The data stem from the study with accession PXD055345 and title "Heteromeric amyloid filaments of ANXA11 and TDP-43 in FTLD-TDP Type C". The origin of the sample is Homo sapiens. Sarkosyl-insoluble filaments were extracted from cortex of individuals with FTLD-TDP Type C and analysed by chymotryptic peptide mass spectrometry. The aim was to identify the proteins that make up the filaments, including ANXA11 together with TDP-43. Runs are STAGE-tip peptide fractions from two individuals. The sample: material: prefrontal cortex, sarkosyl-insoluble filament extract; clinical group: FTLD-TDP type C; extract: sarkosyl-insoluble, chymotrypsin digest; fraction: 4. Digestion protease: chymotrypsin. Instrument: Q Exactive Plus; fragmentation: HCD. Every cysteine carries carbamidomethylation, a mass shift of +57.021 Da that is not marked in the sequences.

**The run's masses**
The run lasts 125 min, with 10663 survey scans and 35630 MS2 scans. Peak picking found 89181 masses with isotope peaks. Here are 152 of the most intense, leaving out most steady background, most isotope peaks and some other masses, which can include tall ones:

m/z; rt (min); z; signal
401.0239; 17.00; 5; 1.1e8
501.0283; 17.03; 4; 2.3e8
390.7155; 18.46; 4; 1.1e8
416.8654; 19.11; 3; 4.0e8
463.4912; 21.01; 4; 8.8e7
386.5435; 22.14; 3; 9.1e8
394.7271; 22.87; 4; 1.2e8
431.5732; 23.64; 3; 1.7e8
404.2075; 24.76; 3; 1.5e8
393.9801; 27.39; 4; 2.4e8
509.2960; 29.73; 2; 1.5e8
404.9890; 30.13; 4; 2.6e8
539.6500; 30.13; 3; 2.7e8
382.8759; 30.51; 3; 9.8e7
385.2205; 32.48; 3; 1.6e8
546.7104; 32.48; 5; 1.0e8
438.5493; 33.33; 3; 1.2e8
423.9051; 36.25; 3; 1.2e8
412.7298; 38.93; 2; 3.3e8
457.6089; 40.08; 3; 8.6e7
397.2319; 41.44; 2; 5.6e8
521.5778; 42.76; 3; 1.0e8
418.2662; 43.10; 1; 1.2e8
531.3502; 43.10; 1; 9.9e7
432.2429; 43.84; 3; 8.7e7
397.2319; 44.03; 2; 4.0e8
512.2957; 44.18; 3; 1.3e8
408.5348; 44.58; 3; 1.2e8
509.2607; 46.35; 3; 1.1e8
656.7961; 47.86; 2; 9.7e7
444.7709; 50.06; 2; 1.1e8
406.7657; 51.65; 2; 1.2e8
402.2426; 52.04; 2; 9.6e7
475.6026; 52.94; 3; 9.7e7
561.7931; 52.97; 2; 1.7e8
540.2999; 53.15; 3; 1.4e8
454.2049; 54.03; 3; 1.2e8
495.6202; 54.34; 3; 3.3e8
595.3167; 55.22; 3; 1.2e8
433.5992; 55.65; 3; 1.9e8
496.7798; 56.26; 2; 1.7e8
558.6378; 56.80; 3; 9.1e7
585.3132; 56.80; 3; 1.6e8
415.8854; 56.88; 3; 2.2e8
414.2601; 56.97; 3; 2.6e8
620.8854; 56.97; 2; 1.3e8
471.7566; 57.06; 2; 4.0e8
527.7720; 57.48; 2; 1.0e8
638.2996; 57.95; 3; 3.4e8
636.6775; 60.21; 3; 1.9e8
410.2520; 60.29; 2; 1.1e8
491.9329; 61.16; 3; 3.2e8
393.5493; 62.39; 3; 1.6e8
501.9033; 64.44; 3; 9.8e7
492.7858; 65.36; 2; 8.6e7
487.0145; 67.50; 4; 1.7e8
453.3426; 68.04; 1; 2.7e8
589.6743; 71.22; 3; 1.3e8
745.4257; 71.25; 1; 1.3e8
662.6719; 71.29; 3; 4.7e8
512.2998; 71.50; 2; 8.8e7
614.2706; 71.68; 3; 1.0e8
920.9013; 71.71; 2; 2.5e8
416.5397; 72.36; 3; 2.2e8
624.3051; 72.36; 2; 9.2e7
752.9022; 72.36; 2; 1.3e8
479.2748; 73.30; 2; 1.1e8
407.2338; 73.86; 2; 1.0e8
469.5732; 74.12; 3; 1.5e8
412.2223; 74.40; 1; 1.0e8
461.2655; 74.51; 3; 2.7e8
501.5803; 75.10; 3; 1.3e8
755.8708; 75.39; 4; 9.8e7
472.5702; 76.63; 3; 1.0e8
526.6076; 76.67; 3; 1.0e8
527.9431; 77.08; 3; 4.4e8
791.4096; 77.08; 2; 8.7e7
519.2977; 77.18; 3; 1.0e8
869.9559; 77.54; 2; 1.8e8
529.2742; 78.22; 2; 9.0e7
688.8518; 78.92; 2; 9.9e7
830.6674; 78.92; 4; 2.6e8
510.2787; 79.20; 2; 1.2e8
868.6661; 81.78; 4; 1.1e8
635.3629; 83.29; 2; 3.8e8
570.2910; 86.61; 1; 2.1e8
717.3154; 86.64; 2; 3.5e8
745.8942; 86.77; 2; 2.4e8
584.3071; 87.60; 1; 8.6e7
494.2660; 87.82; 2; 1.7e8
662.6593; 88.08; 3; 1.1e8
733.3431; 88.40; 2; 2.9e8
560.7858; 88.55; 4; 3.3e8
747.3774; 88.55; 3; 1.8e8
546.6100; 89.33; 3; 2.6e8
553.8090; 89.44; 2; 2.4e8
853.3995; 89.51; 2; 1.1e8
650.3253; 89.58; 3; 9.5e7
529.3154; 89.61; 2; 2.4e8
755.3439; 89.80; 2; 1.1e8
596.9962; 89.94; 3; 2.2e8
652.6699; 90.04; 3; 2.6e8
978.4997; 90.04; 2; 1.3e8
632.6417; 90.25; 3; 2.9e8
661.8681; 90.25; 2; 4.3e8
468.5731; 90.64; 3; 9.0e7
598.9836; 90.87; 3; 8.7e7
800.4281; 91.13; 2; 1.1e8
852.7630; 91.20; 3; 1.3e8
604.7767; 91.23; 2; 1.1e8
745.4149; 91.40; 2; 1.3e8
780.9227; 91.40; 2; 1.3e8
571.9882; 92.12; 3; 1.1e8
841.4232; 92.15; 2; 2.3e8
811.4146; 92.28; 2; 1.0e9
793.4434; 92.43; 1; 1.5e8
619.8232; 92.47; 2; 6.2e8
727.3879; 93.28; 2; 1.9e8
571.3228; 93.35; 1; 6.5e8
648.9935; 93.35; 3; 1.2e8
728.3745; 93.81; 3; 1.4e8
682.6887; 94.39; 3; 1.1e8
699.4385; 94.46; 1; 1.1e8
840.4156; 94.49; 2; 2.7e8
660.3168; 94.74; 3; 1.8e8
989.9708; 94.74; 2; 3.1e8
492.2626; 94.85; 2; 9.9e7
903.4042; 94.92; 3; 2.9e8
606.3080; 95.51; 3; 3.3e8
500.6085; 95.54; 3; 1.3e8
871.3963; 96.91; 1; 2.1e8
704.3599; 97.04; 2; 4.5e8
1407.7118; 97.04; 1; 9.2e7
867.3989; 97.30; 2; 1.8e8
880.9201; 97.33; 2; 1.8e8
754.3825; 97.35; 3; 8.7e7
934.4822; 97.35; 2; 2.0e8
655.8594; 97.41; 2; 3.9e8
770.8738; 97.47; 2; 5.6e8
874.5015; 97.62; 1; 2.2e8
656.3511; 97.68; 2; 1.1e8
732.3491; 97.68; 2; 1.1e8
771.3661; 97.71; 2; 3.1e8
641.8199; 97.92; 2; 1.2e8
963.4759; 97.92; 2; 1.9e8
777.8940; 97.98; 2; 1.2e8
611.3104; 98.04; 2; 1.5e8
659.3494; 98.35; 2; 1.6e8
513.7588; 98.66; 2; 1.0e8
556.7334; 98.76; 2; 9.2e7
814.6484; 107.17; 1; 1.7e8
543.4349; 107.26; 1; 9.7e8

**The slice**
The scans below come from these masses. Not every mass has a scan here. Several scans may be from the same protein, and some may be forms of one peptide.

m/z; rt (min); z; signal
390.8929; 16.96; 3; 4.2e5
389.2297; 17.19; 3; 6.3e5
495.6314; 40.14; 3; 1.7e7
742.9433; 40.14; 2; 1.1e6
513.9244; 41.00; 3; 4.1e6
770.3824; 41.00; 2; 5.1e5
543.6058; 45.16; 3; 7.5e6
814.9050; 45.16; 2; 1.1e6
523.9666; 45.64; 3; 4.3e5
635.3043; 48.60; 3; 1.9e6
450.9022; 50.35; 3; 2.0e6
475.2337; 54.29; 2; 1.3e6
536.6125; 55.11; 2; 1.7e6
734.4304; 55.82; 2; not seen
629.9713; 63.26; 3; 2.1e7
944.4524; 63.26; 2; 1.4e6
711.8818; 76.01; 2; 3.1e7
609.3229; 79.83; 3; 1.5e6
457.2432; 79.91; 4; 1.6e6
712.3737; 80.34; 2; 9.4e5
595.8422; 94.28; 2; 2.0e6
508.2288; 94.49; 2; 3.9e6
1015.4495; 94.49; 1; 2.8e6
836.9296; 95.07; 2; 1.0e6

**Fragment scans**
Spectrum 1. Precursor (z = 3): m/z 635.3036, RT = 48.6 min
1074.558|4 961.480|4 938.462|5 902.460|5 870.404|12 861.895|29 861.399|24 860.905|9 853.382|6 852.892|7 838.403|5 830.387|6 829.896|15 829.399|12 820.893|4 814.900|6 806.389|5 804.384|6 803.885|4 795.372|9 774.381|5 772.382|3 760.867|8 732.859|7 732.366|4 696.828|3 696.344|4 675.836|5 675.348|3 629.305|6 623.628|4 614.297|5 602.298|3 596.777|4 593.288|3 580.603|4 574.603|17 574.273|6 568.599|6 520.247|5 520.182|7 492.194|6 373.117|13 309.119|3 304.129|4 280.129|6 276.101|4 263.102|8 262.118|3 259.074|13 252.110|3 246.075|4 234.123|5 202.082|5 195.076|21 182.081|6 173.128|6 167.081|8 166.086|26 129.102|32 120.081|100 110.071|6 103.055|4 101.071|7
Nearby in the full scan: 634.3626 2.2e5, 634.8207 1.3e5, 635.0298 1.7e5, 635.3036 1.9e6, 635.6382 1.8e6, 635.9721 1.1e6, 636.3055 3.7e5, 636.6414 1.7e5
Top hit: QM[Oxidation]NFETAKSRVTQSNF
Est. probability: 90%
From: Non-selective voltage-gated ion channel VDAC1 (VDAC1, P21796)
What each peak is: 120.08 immonium F | 861.90 b(15)-NH3++ M+1 | 166.09 y(1) | 861.40 b(15)-NH3++ | 259.07 b(2)-NH3 | 373.12 b(3)-NH3 | 860.91 b(15)-H2O++ | 760.87 b(13)-NH3++ | 263.10 y(2)-NH3 | 520.18 b(4)-NH3 | 101.07 a(1) | 804.38 b(14)-NH3++ | 629.31 p-H2O+++ | 280.13 y(2) | 814.90 y(14)++ | 806.39 y(14)-NH3++ | 938.46 y(8) | 202.08 internal SN | 675.84 y(12)-NH3++ | 596.78 b(10)-NH3++ | 276.10 b(2) | 803.89 b(14)-H2O++ | 696.34 b(12)-H2O++ | 262.12 y(2)-H2O | 696.83 b(12)-NH3++ | 675.35 y(12)-H2O++

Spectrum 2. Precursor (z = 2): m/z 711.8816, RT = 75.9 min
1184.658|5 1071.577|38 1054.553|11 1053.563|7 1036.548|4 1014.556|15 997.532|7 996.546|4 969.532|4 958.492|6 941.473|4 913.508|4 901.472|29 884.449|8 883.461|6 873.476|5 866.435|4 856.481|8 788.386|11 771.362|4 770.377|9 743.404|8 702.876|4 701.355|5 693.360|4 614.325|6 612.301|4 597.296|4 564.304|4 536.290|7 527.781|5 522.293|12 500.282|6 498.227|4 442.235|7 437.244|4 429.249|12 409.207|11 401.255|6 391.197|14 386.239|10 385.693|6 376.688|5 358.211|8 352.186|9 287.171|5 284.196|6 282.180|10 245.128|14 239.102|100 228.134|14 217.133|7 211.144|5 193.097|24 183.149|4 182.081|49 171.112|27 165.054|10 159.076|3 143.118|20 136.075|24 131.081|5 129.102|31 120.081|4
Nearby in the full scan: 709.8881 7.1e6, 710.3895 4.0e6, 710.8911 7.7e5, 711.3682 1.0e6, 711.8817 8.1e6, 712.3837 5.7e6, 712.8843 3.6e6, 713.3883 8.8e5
Top hit: SAKVNNSSLIGLGY
Est. probability: 99%
From: Non-selective voltage-gated ion channel VDAC1 (VDAC1, P21796)
What each peak is: 239.10 y(2) | 182.08 y(1) | 1071.58 b(11) | 901.47 b(9) | 171.11 internal IG | 136.08 immonium Y | 143.12 internal IG-CO | 1014.56 b(10) | 228.13 internal GLG | 391.20 y(4)-H2O | 522.29 y(5) | 788.39 b(8) | 409.21 y(4) | 1054.55 b(11)-NH3 | 386.24 b(4) | 352.19 y(3) | 770.38 b(8)-H2O | 884.45 b(9)-NH3 | 997.53 b(10)-NH3 | 536.29 b(11)++ | 1053.56 b(11)-H2O | 442.24 b(9)-H2O++ | 385.69 b(8)-H2O++ | 614.33 b(6) | 500.28 b(5) | 284.20 internal LIG | 883.46 b(9)-H2O | 1184.66 b(12) | 527.78 b(11)-NH3++ | 287.17 b(3) | 131.08 a(2) | 873.48 a(9) | 701.36 b(7) | 702.88 p-H2O++ | 771.36 b(8)-NH3 | 597.30 b(6)-NH3 | 996.55 b(10)-H2O | 159.08 b(2)

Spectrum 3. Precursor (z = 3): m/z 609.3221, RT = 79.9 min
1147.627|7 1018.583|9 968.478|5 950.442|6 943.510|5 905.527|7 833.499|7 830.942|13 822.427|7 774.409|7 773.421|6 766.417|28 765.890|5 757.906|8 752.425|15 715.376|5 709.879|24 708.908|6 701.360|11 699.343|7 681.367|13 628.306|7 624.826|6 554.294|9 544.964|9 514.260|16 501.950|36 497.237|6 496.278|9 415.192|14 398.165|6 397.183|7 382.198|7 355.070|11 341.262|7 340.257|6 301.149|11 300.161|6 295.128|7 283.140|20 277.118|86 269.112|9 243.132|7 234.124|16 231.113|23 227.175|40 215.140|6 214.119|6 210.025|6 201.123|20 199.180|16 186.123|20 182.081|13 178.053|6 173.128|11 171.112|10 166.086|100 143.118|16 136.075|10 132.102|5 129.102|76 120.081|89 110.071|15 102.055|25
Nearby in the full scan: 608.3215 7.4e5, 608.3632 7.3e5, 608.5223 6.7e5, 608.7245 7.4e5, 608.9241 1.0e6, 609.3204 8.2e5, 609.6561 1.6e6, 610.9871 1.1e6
Top hit: DGKNVNAGGHKLGLGLEF
Est. probability: 99%
From: Non-selective voltage-gated ion channel VDAC1 (VDAC1, P21796)
What each peak is: 166.09 y(1) | 120.08 immonium F | 277.12 y(2)-H2O | 766.42 b(16)++ | 102.06 immonium E | 709.88 b(15)++ | 283.14 b(3)-H2O | 186.12 internal GK | 514.26 b(5) | 143.12 internal LG-CO | 110.07 immonium H | 415.19 b(4) | 681.37 b(14)++ | 830.94 b(17)++ | 701.36 b(15)-NH3++ | 301.15 b(3) | 171.11 internal LG | 757.91 b(16)-NH3++ | 243.13 internal LE | 628.31 b(6) | 822.43 b(17)-NH3++ | 295.13 y(2) | 699.34 b(7) | 397.18 b(4)-H2O | 950.44 b(10) | 214.12 internal NV | 624.83 b(13)++ | 215.14 internal LE-CO | 497.24 b(5)-NH3 | 398.17 b(4)-NH3

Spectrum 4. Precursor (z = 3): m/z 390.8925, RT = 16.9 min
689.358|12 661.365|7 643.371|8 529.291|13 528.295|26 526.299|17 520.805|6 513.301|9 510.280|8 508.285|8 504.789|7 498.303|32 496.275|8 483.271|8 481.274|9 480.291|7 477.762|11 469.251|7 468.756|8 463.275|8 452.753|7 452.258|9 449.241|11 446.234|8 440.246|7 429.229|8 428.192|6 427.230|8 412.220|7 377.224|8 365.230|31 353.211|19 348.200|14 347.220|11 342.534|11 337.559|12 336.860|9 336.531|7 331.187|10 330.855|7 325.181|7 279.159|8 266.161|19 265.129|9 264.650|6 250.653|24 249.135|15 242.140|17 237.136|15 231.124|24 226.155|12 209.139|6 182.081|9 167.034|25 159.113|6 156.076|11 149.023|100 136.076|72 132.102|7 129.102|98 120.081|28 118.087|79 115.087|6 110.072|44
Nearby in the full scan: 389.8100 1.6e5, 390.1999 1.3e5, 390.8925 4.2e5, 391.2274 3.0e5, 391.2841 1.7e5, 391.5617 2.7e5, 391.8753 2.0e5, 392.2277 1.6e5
Top hit: KHVYPKNSVV
Est. probability: 99%
From: Acyl-coenzyme A diphosphatase NUDT19 (NUDT19, A8MXV4)
What each peak is: 118.09 y(1) | 136.08 immonium Y | 110.07 immonium H | 365.23 b(3) | 528.30 b(4) | 266.16 b(2) | 526.30 internal PKNSV | 249.14 b(2)-NH3 | 348.20 b(3)-NH3 | 347.22 b(3)-H2O | 477.76 b(8)++ | 377.22 b(6)++ | 643.37 y(6) | 510.28 b(4)-H2O | 427.23 internal PKNS | 468.76 b(8)-H2O++ | 469.25 b(8)-NH3++ | 264.65 b(4)++

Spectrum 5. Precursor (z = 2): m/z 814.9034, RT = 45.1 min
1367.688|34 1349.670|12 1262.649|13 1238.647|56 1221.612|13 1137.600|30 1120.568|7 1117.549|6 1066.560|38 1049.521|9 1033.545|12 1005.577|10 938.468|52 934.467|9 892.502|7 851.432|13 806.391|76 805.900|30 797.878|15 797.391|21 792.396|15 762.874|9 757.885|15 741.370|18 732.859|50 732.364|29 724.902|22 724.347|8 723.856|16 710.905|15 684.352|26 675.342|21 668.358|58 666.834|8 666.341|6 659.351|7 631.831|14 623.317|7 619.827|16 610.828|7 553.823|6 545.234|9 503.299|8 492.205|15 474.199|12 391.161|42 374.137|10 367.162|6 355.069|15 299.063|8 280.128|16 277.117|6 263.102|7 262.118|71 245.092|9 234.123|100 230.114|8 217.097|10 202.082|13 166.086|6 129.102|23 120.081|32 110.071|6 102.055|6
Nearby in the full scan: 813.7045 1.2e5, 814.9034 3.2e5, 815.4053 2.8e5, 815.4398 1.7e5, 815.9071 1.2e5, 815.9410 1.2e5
Against scan 1, this peptide measures about 275.10 Da lighter. The peaks in common include that scan's y(1), y(2) and y(8).
Top hit: NFETAKSRVTQSNF
Est. probability: 99%
From: Non-selective voltage-gated ion channel VDAC1 (VDAC1, P21796)
What each peak is: 234.12 a(2) | 806.39 p-NH3++ | 262.12 b(2) | 1238.65 y(11) | 938.47 y(8) | 391.16 b(3) | 1066.56 y(9) | 1367.69 y(12) | 120.08 immonium F | 1137.60 y(10) | 805.90 p-H2O++ | 732.36 b(13)++ | 684.35 y(12)++ | 675.34 b(12)++ | 723.86 b(13)-NH3++ | 619.83 y(11)++ | 280.13 y(2) | 492.21 b(4) | 757.89 y(13)++ | 631.83 b(11)++ | 1262.65 b(11) | 851.43 y(7) | 202.08 internal SN | 1221.61 y(11)-NH3 | 1033.55 b(9) | 474.20 b(4)-H2O | 1349.67 b(12) | 374.14 b(3)-NH3 | 245.09 b(2)-NH3 | 545.23 b(5)-H2O | 934.47 b(8) | 230.11 internal TQ | 666.83 b(12)-NH3++ | 623.32 b(11)-NH3++ | 263.10 y(2)-NH3 | 610.83 y(11)-H2O++ | 1120.57 y(10)-NH3 | 102.06 immonium E | 277.12 internal FE | 666.34 b(12)-H2O++ | 367.16 y(3) | 166.09 y(1)

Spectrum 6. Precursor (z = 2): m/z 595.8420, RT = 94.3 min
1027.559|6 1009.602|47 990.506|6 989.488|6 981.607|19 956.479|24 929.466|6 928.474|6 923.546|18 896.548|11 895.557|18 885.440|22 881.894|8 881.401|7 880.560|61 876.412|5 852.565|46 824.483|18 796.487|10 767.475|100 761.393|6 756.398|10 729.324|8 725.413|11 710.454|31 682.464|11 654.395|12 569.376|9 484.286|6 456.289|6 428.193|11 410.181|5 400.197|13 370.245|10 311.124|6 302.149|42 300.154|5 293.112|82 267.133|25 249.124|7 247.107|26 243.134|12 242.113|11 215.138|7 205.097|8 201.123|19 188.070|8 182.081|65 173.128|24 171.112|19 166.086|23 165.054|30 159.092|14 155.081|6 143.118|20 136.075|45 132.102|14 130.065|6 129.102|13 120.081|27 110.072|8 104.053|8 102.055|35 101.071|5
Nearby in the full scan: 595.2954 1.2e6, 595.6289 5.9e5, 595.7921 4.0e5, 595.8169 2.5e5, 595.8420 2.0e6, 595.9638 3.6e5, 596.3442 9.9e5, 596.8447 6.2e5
Top hit: LRDVILGLEY
Est. probability: 99%
From: Calcium/calmodulin-dependent protein kinase kinase 1 (CAMKK1, Q8N5S9)
What each peak is: 767.48 b(7) | 293.11 y(2)-H2O | 182.08 y(1) | 880.56 b(8) | 1009.60 b(9) | 852.57 a(8) | 136.08 immonium Y | 102.06 immonium E | 710.45 b(6) | 981.61 a(9) | 682.46 a(6) | 484.29 b(4) | 311.12 y(2) | 300.15 internal GLE
Probable co-eluting peptide: SRIVNGEEAVPGSWPW, 3+, precursor 595.30. Ions: 205.10 y(1) | 302.15 y(2) | 456.29 b(4) | 756.40 b(7) | 885.44 b(8) | 956.48 b(9)

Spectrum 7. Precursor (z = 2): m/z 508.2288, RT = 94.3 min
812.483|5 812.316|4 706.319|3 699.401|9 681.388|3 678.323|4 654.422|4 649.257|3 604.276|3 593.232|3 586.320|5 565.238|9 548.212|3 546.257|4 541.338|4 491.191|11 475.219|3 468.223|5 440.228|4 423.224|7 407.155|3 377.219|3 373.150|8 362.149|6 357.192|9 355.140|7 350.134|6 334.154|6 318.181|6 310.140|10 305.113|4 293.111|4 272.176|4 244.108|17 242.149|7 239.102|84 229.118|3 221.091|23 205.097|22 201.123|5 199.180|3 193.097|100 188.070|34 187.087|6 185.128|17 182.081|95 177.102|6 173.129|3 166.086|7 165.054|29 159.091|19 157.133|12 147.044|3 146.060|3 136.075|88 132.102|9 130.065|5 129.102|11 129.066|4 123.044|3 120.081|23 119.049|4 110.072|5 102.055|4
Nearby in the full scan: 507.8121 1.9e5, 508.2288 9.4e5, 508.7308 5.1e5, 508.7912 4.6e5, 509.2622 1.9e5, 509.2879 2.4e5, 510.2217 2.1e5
Top hit: GYEGWLAGY
Est. probability: 99%
From: Non-selective voltage-gated ion channel VDAC1 (VDAC1, P21796) (or a close relative)
What each peak is: 193.10 a(2) | 182.08 y(1) | 136.08 immonium Y | 239.10 y(2) | 221.09 b(2) | 159.09 immonium W | 244.11 internal GW | 185.13 internal LA | 157.13 internal LA-CO | 310.14 y(3) | 357.19 internal GWL | 565.24 a(5) | 373.15 internal EGW | 355.14 internal EGW-H2O | 423.22 y(4) | 242.15 internal LAG | 350.13 b(3) | 129.07 internal AG | 102.06 immonium E | 293.11 internal YE | 678.32 a(6) | 593.23 b(5) | 407.16 b(4) | 706.32 b(6)

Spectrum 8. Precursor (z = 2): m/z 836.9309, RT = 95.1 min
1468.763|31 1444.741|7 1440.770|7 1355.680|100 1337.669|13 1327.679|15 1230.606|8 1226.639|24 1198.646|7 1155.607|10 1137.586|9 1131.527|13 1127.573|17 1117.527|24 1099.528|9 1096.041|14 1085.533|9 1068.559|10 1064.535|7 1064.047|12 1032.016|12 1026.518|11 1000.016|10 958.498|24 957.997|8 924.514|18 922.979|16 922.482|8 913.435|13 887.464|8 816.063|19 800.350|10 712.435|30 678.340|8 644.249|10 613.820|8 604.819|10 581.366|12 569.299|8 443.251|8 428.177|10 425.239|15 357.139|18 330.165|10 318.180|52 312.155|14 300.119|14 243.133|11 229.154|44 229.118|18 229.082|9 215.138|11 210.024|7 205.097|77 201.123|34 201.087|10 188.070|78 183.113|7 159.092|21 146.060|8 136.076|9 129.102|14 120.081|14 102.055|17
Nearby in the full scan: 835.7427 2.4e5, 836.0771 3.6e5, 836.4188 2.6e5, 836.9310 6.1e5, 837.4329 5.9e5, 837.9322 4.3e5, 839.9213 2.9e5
Top hit: EVTLLRPDGSSAELW
Est. probability: 99%
From: Selenoprotein H (SELENOH, Q8IZQ5)
What each peak is: 1355.68 b(13) | 205.10 y(1) | 318.18 y(2) | 201.12 a(2) | 1468.76 b(14) | 712.44 b(6) | 1226.64 b(12) | 1117.53 y(10) | 159.09 immonium W | 357.14 internal PDGS | 924.51 b(8) | 229.12 b(2) | 102.06 a(1) | 425.24 b(4)-H2O | 1327.68 a(13) | 312.16 b(3)-H2O | 1337.67 b(13)-H2O | 243.13 internal EL | 215.14 internal TL | 604.82 b(12)-H2O++ | 201.09 internal AE | 1068.56 b(10) | 330.17 b(3) | 1155.61 b(11) | 1137.59 b(11)-H2O | 613.82 b(12)++ | 678.34 b(13)++ | 569.30 b(11)-H2O++ | 1230.61 y(11) | 443.25 b(4) | 1440.77 a(14) | 1198.65 a(12) | 1444.74 y(13)

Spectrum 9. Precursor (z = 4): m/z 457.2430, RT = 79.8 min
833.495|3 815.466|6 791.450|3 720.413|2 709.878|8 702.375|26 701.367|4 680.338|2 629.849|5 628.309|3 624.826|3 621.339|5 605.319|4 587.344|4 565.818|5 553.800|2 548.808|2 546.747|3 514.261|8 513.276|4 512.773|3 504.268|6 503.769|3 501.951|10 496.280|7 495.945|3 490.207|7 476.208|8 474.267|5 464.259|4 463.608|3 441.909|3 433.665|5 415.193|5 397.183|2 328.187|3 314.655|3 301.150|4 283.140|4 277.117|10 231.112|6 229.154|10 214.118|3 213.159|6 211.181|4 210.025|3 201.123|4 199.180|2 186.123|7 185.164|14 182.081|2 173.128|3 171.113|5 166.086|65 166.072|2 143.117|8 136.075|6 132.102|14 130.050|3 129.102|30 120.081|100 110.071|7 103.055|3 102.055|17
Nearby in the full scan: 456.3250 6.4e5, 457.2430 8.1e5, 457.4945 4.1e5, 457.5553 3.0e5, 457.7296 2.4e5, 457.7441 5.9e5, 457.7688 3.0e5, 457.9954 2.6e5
Same neutral mass as scan 3, in a different charge state and at about the same time. The peaks in common include that scan's b(3), b(4), b(5), b(6), b(13)++, b(15)++ and y(1).
Top hit: DGKNVNAGGHKLGLGLEF
Est. probability: 90%
From: Non-selective voltage-gated ion channel VDAC1 (VDAC1, P21796)
What each peak is: 120.08 immonium F | 166.09 y(1) | 102.06 immonium E | 277.12 y(2)-H2O | 143.12 internal LG-CO | 514.26 b(5) | 709.88 b(15)++ | 186.12 internal GK | 110.07 immonium H | 415.19 b(4) | 171.11 internal LG | 701.37 b(15)-NH3++ | 283.14 b(3)-H2O | 301.15 b(3) | 628.31 b(6) | 214.12 internal NV | 314.66 b(6)++ | 624.83 b(13)++ | 397.18 b(4)-H2O

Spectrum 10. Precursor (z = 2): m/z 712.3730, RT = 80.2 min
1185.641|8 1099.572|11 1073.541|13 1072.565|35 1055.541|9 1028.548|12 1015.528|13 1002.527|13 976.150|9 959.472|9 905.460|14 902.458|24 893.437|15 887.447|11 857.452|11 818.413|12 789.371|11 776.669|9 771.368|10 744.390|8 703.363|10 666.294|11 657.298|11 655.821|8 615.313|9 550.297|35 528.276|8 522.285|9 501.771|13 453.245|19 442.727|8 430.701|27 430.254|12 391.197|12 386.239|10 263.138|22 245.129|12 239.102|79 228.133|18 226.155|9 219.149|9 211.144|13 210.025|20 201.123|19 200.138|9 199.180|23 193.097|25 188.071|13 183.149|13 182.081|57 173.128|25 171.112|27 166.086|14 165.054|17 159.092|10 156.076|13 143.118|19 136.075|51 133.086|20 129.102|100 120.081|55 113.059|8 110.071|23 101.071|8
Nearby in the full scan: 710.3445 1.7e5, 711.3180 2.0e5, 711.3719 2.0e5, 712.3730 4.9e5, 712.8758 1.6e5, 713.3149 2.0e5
Relative to scan 2, the neutral mass is about 0.98 Da heavier. Shared peaks include scan 2's b(4), y(1), y(2) and y(5). Shifted by that mass: that scan's b(6) to 615.31, b(8) to 789.37, b(9) to 902.46, b(10) to 1015.53, b(11) to 1072.57.
Top hit: SAKVNN[Deamidated]SSLIGLGY
Est. probability: 55%
Lower-ranked matches: SAKVN[Deamidated]NSSLIGLGY, 45%
From: Non-selective voltage-gated ion channel VDAC1 (VDAC1, P21796)
What each peak is for the leading candidate: 239.10 y(2) | 182.08 y(1) | 136.08 immonium Y | 1072.57 b(11) | 902.46 b(9) | 228.13 internal GLG | 1015.53 b(10) | 391.20 y(4)-H2O | 789.37 b(8) | 386.24 b(4) | 771.37 b(8)-H2O | 703.36 p-H2O++ | 615.31 b(6) | 1055.54 b(11)-NH3 | 522.29 y(5) | 528.28 b(11)-NH3++ | 442.73 b(9)-H2O++ | 1185.64 b(12)

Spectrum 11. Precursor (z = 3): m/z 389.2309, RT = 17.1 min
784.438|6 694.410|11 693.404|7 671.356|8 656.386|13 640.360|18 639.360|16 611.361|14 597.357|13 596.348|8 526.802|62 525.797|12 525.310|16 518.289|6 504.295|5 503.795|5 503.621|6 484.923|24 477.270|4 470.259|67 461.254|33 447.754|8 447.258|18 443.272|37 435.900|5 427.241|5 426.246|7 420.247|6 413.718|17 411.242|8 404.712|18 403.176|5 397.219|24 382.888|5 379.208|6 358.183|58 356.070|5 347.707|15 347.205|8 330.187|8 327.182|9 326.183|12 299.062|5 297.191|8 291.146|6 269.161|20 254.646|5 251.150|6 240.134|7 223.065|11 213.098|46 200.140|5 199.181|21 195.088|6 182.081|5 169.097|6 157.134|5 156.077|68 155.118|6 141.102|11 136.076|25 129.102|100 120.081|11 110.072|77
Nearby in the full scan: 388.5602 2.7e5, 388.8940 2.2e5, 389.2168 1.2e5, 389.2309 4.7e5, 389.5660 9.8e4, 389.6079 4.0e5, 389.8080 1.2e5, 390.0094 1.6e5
Top hit: ILGNRSKQHL
Est. probability: 98%
From: Annexin A6 (ANXA6, P08133)
What each peak is: 110.07 immonium H | 470.26 y(8)++ | 526.80 y(9)++ | 358.18 internal NRS | 461.25 y(8)-H2O++ | 397.22 y(3) | 199.18 a(2) | 269.16 y(2) | 525.31 y(4) | 251.15 y(2)-H2O | 379.21 y(3)-H2O | 518.29 y(9)-NH3++ | 254.65 y(4)-NH3++

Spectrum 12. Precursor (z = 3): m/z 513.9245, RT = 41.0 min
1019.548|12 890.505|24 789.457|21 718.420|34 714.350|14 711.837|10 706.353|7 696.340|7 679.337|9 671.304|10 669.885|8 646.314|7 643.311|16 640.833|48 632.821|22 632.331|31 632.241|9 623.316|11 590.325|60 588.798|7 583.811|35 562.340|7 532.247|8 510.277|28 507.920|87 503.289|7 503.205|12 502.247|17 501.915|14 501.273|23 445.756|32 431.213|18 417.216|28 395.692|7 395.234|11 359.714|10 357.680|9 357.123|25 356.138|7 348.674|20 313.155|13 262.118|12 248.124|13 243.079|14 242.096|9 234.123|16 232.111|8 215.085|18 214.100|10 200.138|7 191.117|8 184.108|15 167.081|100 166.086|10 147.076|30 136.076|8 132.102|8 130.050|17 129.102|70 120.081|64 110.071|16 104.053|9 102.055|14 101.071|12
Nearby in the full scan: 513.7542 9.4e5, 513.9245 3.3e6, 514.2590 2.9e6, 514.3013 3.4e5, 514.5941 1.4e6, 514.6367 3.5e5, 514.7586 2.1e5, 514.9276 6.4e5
Top hit: QMNFETAKSRVTQ
Est. probability: 99%
From: Non-selective voltage-gated ion channel VDAC1 (VDAC1, P21796)
What each peak is: 507.92 p-H2O+++ | 120.08 immonium F | 590.33 y(5) | 640.83 y(11)++ | 583.81 y(10)++ | 718.42 y(6) | 445.76 y(8)++ | 147.08 y(1) | 510.28 y(9)++ | 357.12 b(3)-NH3 | 890.51 y(8) | 501.27 y(9)-H2O++ | 789.46 y(7) | 130.05 y(1)-NH3 | 234.12 internal NF-CO | 102.06 immonium E | 243.08 b(2)-NH3 | 248.12 y(2) | 101.07 a(1) | 503.21 b(4)-H2O | 1019.55 y(9) | 262.12 internal NF | 395.23 y(7)++ | 359.71 y(6)++ | 242.10 b(2)-H2O | 104.05 immonium M | 232.11 a(2) | 200.14 internal AK | 356.14 b(3)-H2O | 706.35 y(12)++ | 503.29 y(4)

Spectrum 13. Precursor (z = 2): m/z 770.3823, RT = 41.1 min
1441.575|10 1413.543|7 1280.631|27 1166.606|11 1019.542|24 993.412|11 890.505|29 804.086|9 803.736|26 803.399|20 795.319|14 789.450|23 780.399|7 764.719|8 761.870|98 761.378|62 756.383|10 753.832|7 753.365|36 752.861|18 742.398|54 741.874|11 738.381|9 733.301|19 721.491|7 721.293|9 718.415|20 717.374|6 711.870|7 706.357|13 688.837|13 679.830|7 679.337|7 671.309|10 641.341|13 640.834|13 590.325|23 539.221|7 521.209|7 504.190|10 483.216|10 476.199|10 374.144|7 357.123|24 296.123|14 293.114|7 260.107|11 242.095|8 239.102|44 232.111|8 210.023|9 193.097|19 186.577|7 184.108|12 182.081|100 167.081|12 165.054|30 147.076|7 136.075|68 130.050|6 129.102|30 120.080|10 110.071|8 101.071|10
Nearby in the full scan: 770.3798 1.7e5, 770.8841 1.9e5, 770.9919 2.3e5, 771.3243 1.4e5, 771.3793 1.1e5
The same neutral mass as scan 12, in a different charge state and at about the same time. Recurring here: scan 12's y(1), y(5), y(6), y(7), y(8), y(9), y(11)++ and y(12)++.
Top hit: QMNFETAKSRVTQ
Est. probability: 99%
From: Non-selective voltage-gated ion channel VDAC1 (VDAC1, P21796)
What each peak is: 761.87 p-NH3++ | 761.38 p-H2O++ | 890.51 y(8) | 1280.63 y(11) | 357.12 b(3)-NH3 | 1019.54 y(9) | 789.45 y(7) | 590.33 y(5) | 718.42 y(6) | 733.30 b(6)-H2O | 688.84 b(12)-NH3++ | 641.34 y(11)++ M+1 | 706.36 y(12)++ | 640.83 y(11)++ | 1166.61 y(10) | 260.11 b(2) | 504.19 b(4)-NH3 | 101.07 a(1) | 120.08 immonium F | 232.11 a(2) | 242.10 b(2)-H2O | 147.08 y(1) | 374.14 b(3) | 521.21 b(4) | 130.05 y(1)-NH3

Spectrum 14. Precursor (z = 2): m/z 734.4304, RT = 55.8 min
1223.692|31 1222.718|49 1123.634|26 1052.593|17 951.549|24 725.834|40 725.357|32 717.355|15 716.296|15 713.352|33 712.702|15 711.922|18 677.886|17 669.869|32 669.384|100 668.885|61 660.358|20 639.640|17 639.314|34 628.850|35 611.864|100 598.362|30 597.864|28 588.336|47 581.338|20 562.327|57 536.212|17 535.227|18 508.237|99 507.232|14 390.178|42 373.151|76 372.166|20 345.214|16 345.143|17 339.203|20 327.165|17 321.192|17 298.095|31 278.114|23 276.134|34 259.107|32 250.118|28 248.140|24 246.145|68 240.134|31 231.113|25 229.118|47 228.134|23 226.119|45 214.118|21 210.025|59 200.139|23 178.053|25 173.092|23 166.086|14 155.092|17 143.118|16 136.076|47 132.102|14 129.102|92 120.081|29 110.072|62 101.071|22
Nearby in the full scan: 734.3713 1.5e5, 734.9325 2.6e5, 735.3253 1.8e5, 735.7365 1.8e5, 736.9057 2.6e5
Top hit: [Gln->pyro-Glu]-QKVNKKLETAVNL
Est. probability: 99%
From: Non-selective voltage-gated ion channel VDAC1 (VDAC1, P21796)
What each peak is: 611.86 b(11)++ | 246.15 y(2) | 668.89 b(12)++ | 562.33 b(10)++ | 1222.72 b(11) | 229.12 y(2)-NH3 | 240.13 b(2) | 1123.63 b(10) | 951.55 b(8) | 228.13 y(2)-H2O | 101.07 immonium Q | 339.20 b(3) | 660.36 b(12)-NH3++ | 581.34 b(5) | 1052.59 b(9) | 321.19 b(3)-H2O | 345.21 y(3) | 132.10 y(1)

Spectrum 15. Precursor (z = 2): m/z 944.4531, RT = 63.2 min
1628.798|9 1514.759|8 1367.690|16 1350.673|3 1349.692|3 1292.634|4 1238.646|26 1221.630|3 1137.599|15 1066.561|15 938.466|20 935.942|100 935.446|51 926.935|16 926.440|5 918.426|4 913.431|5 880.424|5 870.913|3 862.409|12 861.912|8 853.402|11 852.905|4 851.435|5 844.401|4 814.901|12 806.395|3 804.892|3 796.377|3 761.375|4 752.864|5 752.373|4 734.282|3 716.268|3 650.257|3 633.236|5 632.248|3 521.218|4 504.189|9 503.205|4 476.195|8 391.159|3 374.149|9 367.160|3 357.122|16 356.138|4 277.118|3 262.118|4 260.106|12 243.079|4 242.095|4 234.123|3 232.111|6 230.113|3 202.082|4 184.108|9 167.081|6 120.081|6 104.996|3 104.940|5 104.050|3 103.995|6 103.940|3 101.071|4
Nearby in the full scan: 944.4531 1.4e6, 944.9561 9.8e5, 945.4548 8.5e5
Relative to scan 1, the neutral mass is about 16.00 Da lighter. Recurring here: scan 1's y(8) and y(14)++. Shifted by that mass: that scan's b(2) to 260.11.
Top hit: QMNFETAKSRVTQSNF
Est. probability: 98%
From: Non-selective voltage-gated ion channel VDAC1 (VDAC1, P21796)
What each peak is: 935.94 p-NH3++ | 935.45 p-H2O++ | 1238.65 y(11) | 938.47 y(8) | 357.12 b(3)-NH3 | 1367.69 y(12) | 1137.60 y(10) | 1066.56 y(9) | 260.11 b(2) | 814.90 y(14)++ | 862.41 b(15)++ M+1 | 853.40 b(15)-NH3++ | 504.19 b(4)-NH3 | 1628.80 y(14) | 374.15 b(3) | 861.91 b(15)++ | 1514.76 y(13) | 232.11 a(2) | 120.08 immonium F | 633.24 b(5)-NH3 | 880.42 y(15)++ | 851.44 y(7) | 752.86 b(13)-NH3++ | 761.38 b(13)++ | 242.10 b(2)-H2O | 852.91 b(15)-H2O++ | 521.22 b(4) | 243.08 b(2)-NH3 | 752.37 b(13)-H2O++ | 202.08 internal SN | 262.12 y(2)-H2O | 356.14 b(3)-H2O | 503.21 b(4)-H2O | 101.07 a(1) | 1292.63 b(11) | 650.26 b(5) | 804.89 b(14)++ | 734.28 b(6)-NH3 | 391.16 internal NFE | 1350.67 y(12)-NH3 | 632.25 b(5)-H2O | 230.11 internal TQ | 806.40 y(14)-NH3++ | 1221.63 y(11)-NH3 | 277.12 internal FE | 367.16 y(3) | 796.38 b(14)-NH3++

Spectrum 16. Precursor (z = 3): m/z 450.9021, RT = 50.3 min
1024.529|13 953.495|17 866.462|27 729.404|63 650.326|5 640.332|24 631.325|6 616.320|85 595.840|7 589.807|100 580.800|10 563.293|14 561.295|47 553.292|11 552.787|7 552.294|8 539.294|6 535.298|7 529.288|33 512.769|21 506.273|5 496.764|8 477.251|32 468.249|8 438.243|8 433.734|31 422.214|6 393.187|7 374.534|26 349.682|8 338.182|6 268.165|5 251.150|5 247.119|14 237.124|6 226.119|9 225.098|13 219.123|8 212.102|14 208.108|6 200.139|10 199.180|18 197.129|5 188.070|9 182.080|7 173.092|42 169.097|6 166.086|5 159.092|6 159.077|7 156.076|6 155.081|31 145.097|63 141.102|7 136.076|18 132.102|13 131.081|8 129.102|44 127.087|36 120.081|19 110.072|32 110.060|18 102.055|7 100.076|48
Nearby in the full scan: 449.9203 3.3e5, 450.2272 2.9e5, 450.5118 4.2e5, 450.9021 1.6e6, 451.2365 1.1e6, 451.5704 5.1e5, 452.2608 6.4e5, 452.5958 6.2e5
Top hit: ATGPASHISPRAW
Est. probability: 99%
From: Calcium/calmodulin-dependent protein kinase kinase 1 (CAMKK1, Q8N5S9)
What each peak is: 589.81 y(11)++ | 616.32 y(5) | 145.10 a(2) | 729.40 y(6) | 561.30 y(10)++ | 173.09 b(2) | 529.29 y(4) | 477.25 y(8)++ | 110.07 immonium H | 433.73 y(7)++ | 155.08 b(2)-H2O | 866.46 y(7) | 374.53 y(10)+++ | 640.33 y(12)++ | 512.77 y(9)++ | 953.50 y(8) | 212.10 b(3)-H2O | 225.10 internal SH | 1024.53 y(9) | 580.80 y(11)-H2O++ | 226.12 internal GPA | 468.25 y(8)-H2O++ | 552.29 y(10)-H2O++ | 131.08 internal TG-CO | 159.08 internal TG | 393.19 internal PASH | 141.10 internal PA-CO | 552.79 y(10)-NH3++ | 159.09 immonium W | 169.10 internal PA | 208.11 y(3)-NH3++ | 631.33 y(12)-H2O++ | 338.18 internal SHI | 251.15 internal HI | 506.27 internal PASHI

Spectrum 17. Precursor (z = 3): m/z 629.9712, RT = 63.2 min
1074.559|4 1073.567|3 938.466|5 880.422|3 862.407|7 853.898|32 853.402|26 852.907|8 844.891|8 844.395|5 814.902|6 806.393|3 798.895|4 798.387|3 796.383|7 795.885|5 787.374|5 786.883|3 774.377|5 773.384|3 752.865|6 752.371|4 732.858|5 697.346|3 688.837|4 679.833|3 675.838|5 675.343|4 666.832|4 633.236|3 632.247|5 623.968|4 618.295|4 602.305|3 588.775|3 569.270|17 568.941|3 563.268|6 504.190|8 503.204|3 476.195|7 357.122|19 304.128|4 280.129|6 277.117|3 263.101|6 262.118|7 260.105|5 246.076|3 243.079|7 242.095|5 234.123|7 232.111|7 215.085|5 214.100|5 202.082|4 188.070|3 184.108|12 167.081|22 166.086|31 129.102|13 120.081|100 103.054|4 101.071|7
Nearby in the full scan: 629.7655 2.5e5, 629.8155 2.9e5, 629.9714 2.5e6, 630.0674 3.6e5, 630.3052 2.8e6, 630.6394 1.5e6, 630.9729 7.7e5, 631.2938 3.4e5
The same neutral mass as scan 15, at another charge and at about the same time. The peaks in common include scan 15's b(2), y(8), y(14)++ and y(15)++.
Top hit: QMNFETAKSRVTQSNF
Est. probability: 90%
From: Non-selective voltage-gated ion channel VDAC1 (VDAC1, P21796)
What each peak is: 120.08 immonium F | 853.90 b(15)-NH3++ M+1 | 166.09 y(1) | 853.40 b(15)-NH3++ | 357.12 b(3)-NH3 | 852.91 b(15)-H2O++ | 504.19 b(4)-NH3 | 101.07 a(1) | 232.11 a(2) | 262.12 y(2)-H2O | 243.08 b(2)-NH3 | 796.38 b(14)-NH3++ | 814.90 y(14)++ | 752.87 b(13)-NH3++ | 280.13 y(2) | 263.10 y(2)-NH3 | 675.84 y(12)-NH3++ | 938.47 y(8) | 260.11 b(2) | 242.10 b(2)-H2O | 795.89 b(14)-H2O++ | 632.25 b(5)-H2O | 202.08 internal SN | 623.97 p-H2O+++ | 752.37 b(13)-H2O++ | 675.34 y(12)-H2O++ | 688.84 b(12)-NH3++ | 806.39 y(14)-NH3++ | 503.20 b(4)-H2O | 880.42 y(15)++ | 588.78 b(10)-NH3++ | 633.24 b(5)-NH3 | 277.12 internal FE | 697.35 b(12)++

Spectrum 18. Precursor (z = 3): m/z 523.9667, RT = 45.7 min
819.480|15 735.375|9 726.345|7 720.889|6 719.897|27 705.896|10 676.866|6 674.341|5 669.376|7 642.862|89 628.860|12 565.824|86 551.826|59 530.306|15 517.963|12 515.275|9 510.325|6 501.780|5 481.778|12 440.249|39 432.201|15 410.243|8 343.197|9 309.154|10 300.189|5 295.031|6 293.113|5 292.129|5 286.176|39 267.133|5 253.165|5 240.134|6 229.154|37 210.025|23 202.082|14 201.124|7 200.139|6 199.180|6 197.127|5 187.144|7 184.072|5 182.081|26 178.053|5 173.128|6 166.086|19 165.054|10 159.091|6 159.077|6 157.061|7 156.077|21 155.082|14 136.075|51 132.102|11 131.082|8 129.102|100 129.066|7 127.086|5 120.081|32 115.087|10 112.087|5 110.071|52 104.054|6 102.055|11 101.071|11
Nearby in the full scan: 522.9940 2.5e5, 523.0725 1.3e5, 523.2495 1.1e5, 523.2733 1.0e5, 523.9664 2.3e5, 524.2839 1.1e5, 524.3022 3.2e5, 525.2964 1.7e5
Top hit: LRPRTSPPGPAPGPGL
Est. probability: 90%
From: Acyl-coenzyme A diphosphatase NUDT19 (NUDT19, A8MXV4)
What each peak is: 642.86 b(13)++ | 565.82 b(11)++ | 286.18 y(3) | 440.25 y(5) | 719.90 b(15)++ | 530.31 b(10)++ | 481.78 b(9)++ | 517.96 p-H2O+++ | 132.10 y(1) | 309.15 internal PGPG | 343.20 y(4) | 127.09 b(2)-NH3++ | 253.17 b(2)-NH3 | 112.09 immonium R-NH3

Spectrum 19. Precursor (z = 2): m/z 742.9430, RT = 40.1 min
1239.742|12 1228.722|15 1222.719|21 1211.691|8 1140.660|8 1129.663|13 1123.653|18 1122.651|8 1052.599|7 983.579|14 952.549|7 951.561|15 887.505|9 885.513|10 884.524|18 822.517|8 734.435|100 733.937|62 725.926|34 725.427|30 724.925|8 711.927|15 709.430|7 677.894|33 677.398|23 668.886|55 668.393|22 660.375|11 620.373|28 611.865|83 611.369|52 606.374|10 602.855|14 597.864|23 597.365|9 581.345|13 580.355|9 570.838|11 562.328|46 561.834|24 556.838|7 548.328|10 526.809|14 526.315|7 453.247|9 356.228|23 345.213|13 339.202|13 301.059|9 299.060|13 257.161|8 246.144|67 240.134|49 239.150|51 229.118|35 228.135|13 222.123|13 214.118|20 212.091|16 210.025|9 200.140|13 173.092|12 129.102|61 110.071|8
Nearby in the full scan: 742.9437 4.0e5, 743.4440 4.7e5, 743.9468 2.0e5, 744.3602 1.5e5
Compared with scan 14, the neutral mass is about 17.03 Da heavier. The peaks in common include scan 14's y(2) and y(3). Shifted by that mass, divided by the ion's charge: scan 14's b(2) to 257.16, b(3) to 356.23, b(10) to 1140.66, b(10)++ to 570.84, b(11) to 1239.74.
Top hit: QKVNKKLETAVNL
Est. probability: 99%
From: Non-selective voltage-gated ion channel VDAC1 (VDAC1, P21796)
What each peak is: 734.44 p-NH3++ | 611.87 b(11)-NH3++ | 246.14 y(2) | 733.94 p-H2O++ | 668.89 b(12)-NH3++ | 611.37 b(11)-H2O++ | 239.15 b(2)-H2O | 240.13 b(2)-NH3 | 562.33 b(10)-NH3++ | 229.12 y(2)-NH3 | 677.89 b(12)++ M+1 | 620.37 b(11)++ | 561.83 b(10)-H2O++ | 356.23 b(3) | 677.40 b(12)++ | 668.39 b(12)-H2O++ | 1222.72 b(11)-NH3 | 214.12 internal VN | 1123.65 b(10)-NH3 | 951.56 b(8)-NH3 | 1228.72 y(11) | 526.81 b(9)-NH3++ | 228.14 y(2)-H2O | 339.20 b(3)-NH3 | 345.21 y(3) | 1129.66 y(10) | 581.35 b(5)-NH3 | 1239.74 b(11) | 173.09 internal TA | 570.84 b(10)++ | 453.25 b(4)-NH3 | 580.36 b(5)-H2O | 1122.65 b(10)-H2O | 257.16 b(2) | 822.52 b(7)-NH3 | 1211.69 y(11)-NH3 | 1140.66 b(10) | 526.32 b(9)-H2O++ | 709.43 b(6)-NH3 | 1052.60 b(9)-NH3

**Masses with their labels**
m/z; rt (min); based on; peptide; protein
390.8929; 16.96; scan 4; KHVYPKNSVV; NUDT19
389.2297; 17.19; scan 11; ILGNRSKQHL; ANXA6
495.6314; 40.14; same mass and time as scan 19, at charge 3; QKVNKKLETAVNL; VDAC1
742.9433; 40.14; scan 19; QKVNKKLETAVNL; VDAC1
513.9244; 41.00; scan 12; QMNFETAKSRVTQ; VDAC1
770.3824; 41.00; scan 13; QMNFETAKSRVTQ; VDAC1
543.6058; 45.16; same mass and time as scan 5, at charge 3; NFETAKSRVTQSNF; VDAC1
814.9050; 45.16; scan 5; NFETAKSRVTQSNF; VDAC1
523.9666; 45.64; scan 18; LRPRTSPPGPAPGPGL; NUDT19
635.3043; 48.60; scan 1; QM[Oxidation]NFETAKSRVTQSNF; VDAC1
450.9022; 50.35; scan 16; ATGPASHISPRAW; CAMKK1
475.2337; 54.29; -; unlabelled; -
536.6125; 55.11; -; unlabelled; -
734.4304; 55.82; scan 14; [Gln->pyro-Glu]-QKVNKKLETAVNL; VDAC1
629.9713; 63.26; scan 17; QMNFETAKSRVTQSNF; VDAC1
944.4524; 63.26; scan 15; QMNFETAKSRVTQSNF; VDAC1
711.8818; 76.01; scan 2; SAKVNNSSLIGLGY; VDAC1
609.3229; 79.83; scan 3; DGKNVNAGGHKLGLGLEF; VDAC1
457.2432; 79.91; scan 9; DGKNVNAGGHKLGLGLEF; VDAC1
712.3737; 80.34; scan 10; SAKVNN[Deamidated]SSLIGLGY (site uncertain); VDAC1
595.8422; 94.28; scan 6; LRDVILGLEY; CAMKK1
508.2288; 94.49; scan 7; GYEGWLAGY; VDAC1 (or a close relative)
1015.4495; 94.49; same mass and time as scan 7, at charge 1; GYEGWLAGY; VDAC1 (or a close relative)
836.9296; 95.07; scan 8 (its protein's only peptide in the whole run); EVTLLRPDGSSAELW; SELENOH (rests on one peptide)

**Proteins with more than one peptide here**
- Scans 1, 2, 3, 5, 7, 9, 10, 12, 13, 14, 15, 17 and 19: 7 peptides of Non-selective voltage-gated ion channel VDAC1 (VDAC1, P21796). These scans cover residues 145-169, 196-208, 234-247 and 264-281 of its 283 residues. 1 of the peptides could also come from a close relative.
- Scans 4 and 18: 2 peptides of Acyl-coenzyme A diphosphatase NUDT19 (NUDT19, A8MXV4). These scans cover residues 141-156 and 361-370 of its 375 residues.
- Scans 6 and 16: 2 peptides of Calcium/calmodulin-dependent protein kinase kinase 1 (CAMKK1, Q8N5S9). These scans cover residues 92-104 and 256-265 of its 505 residues.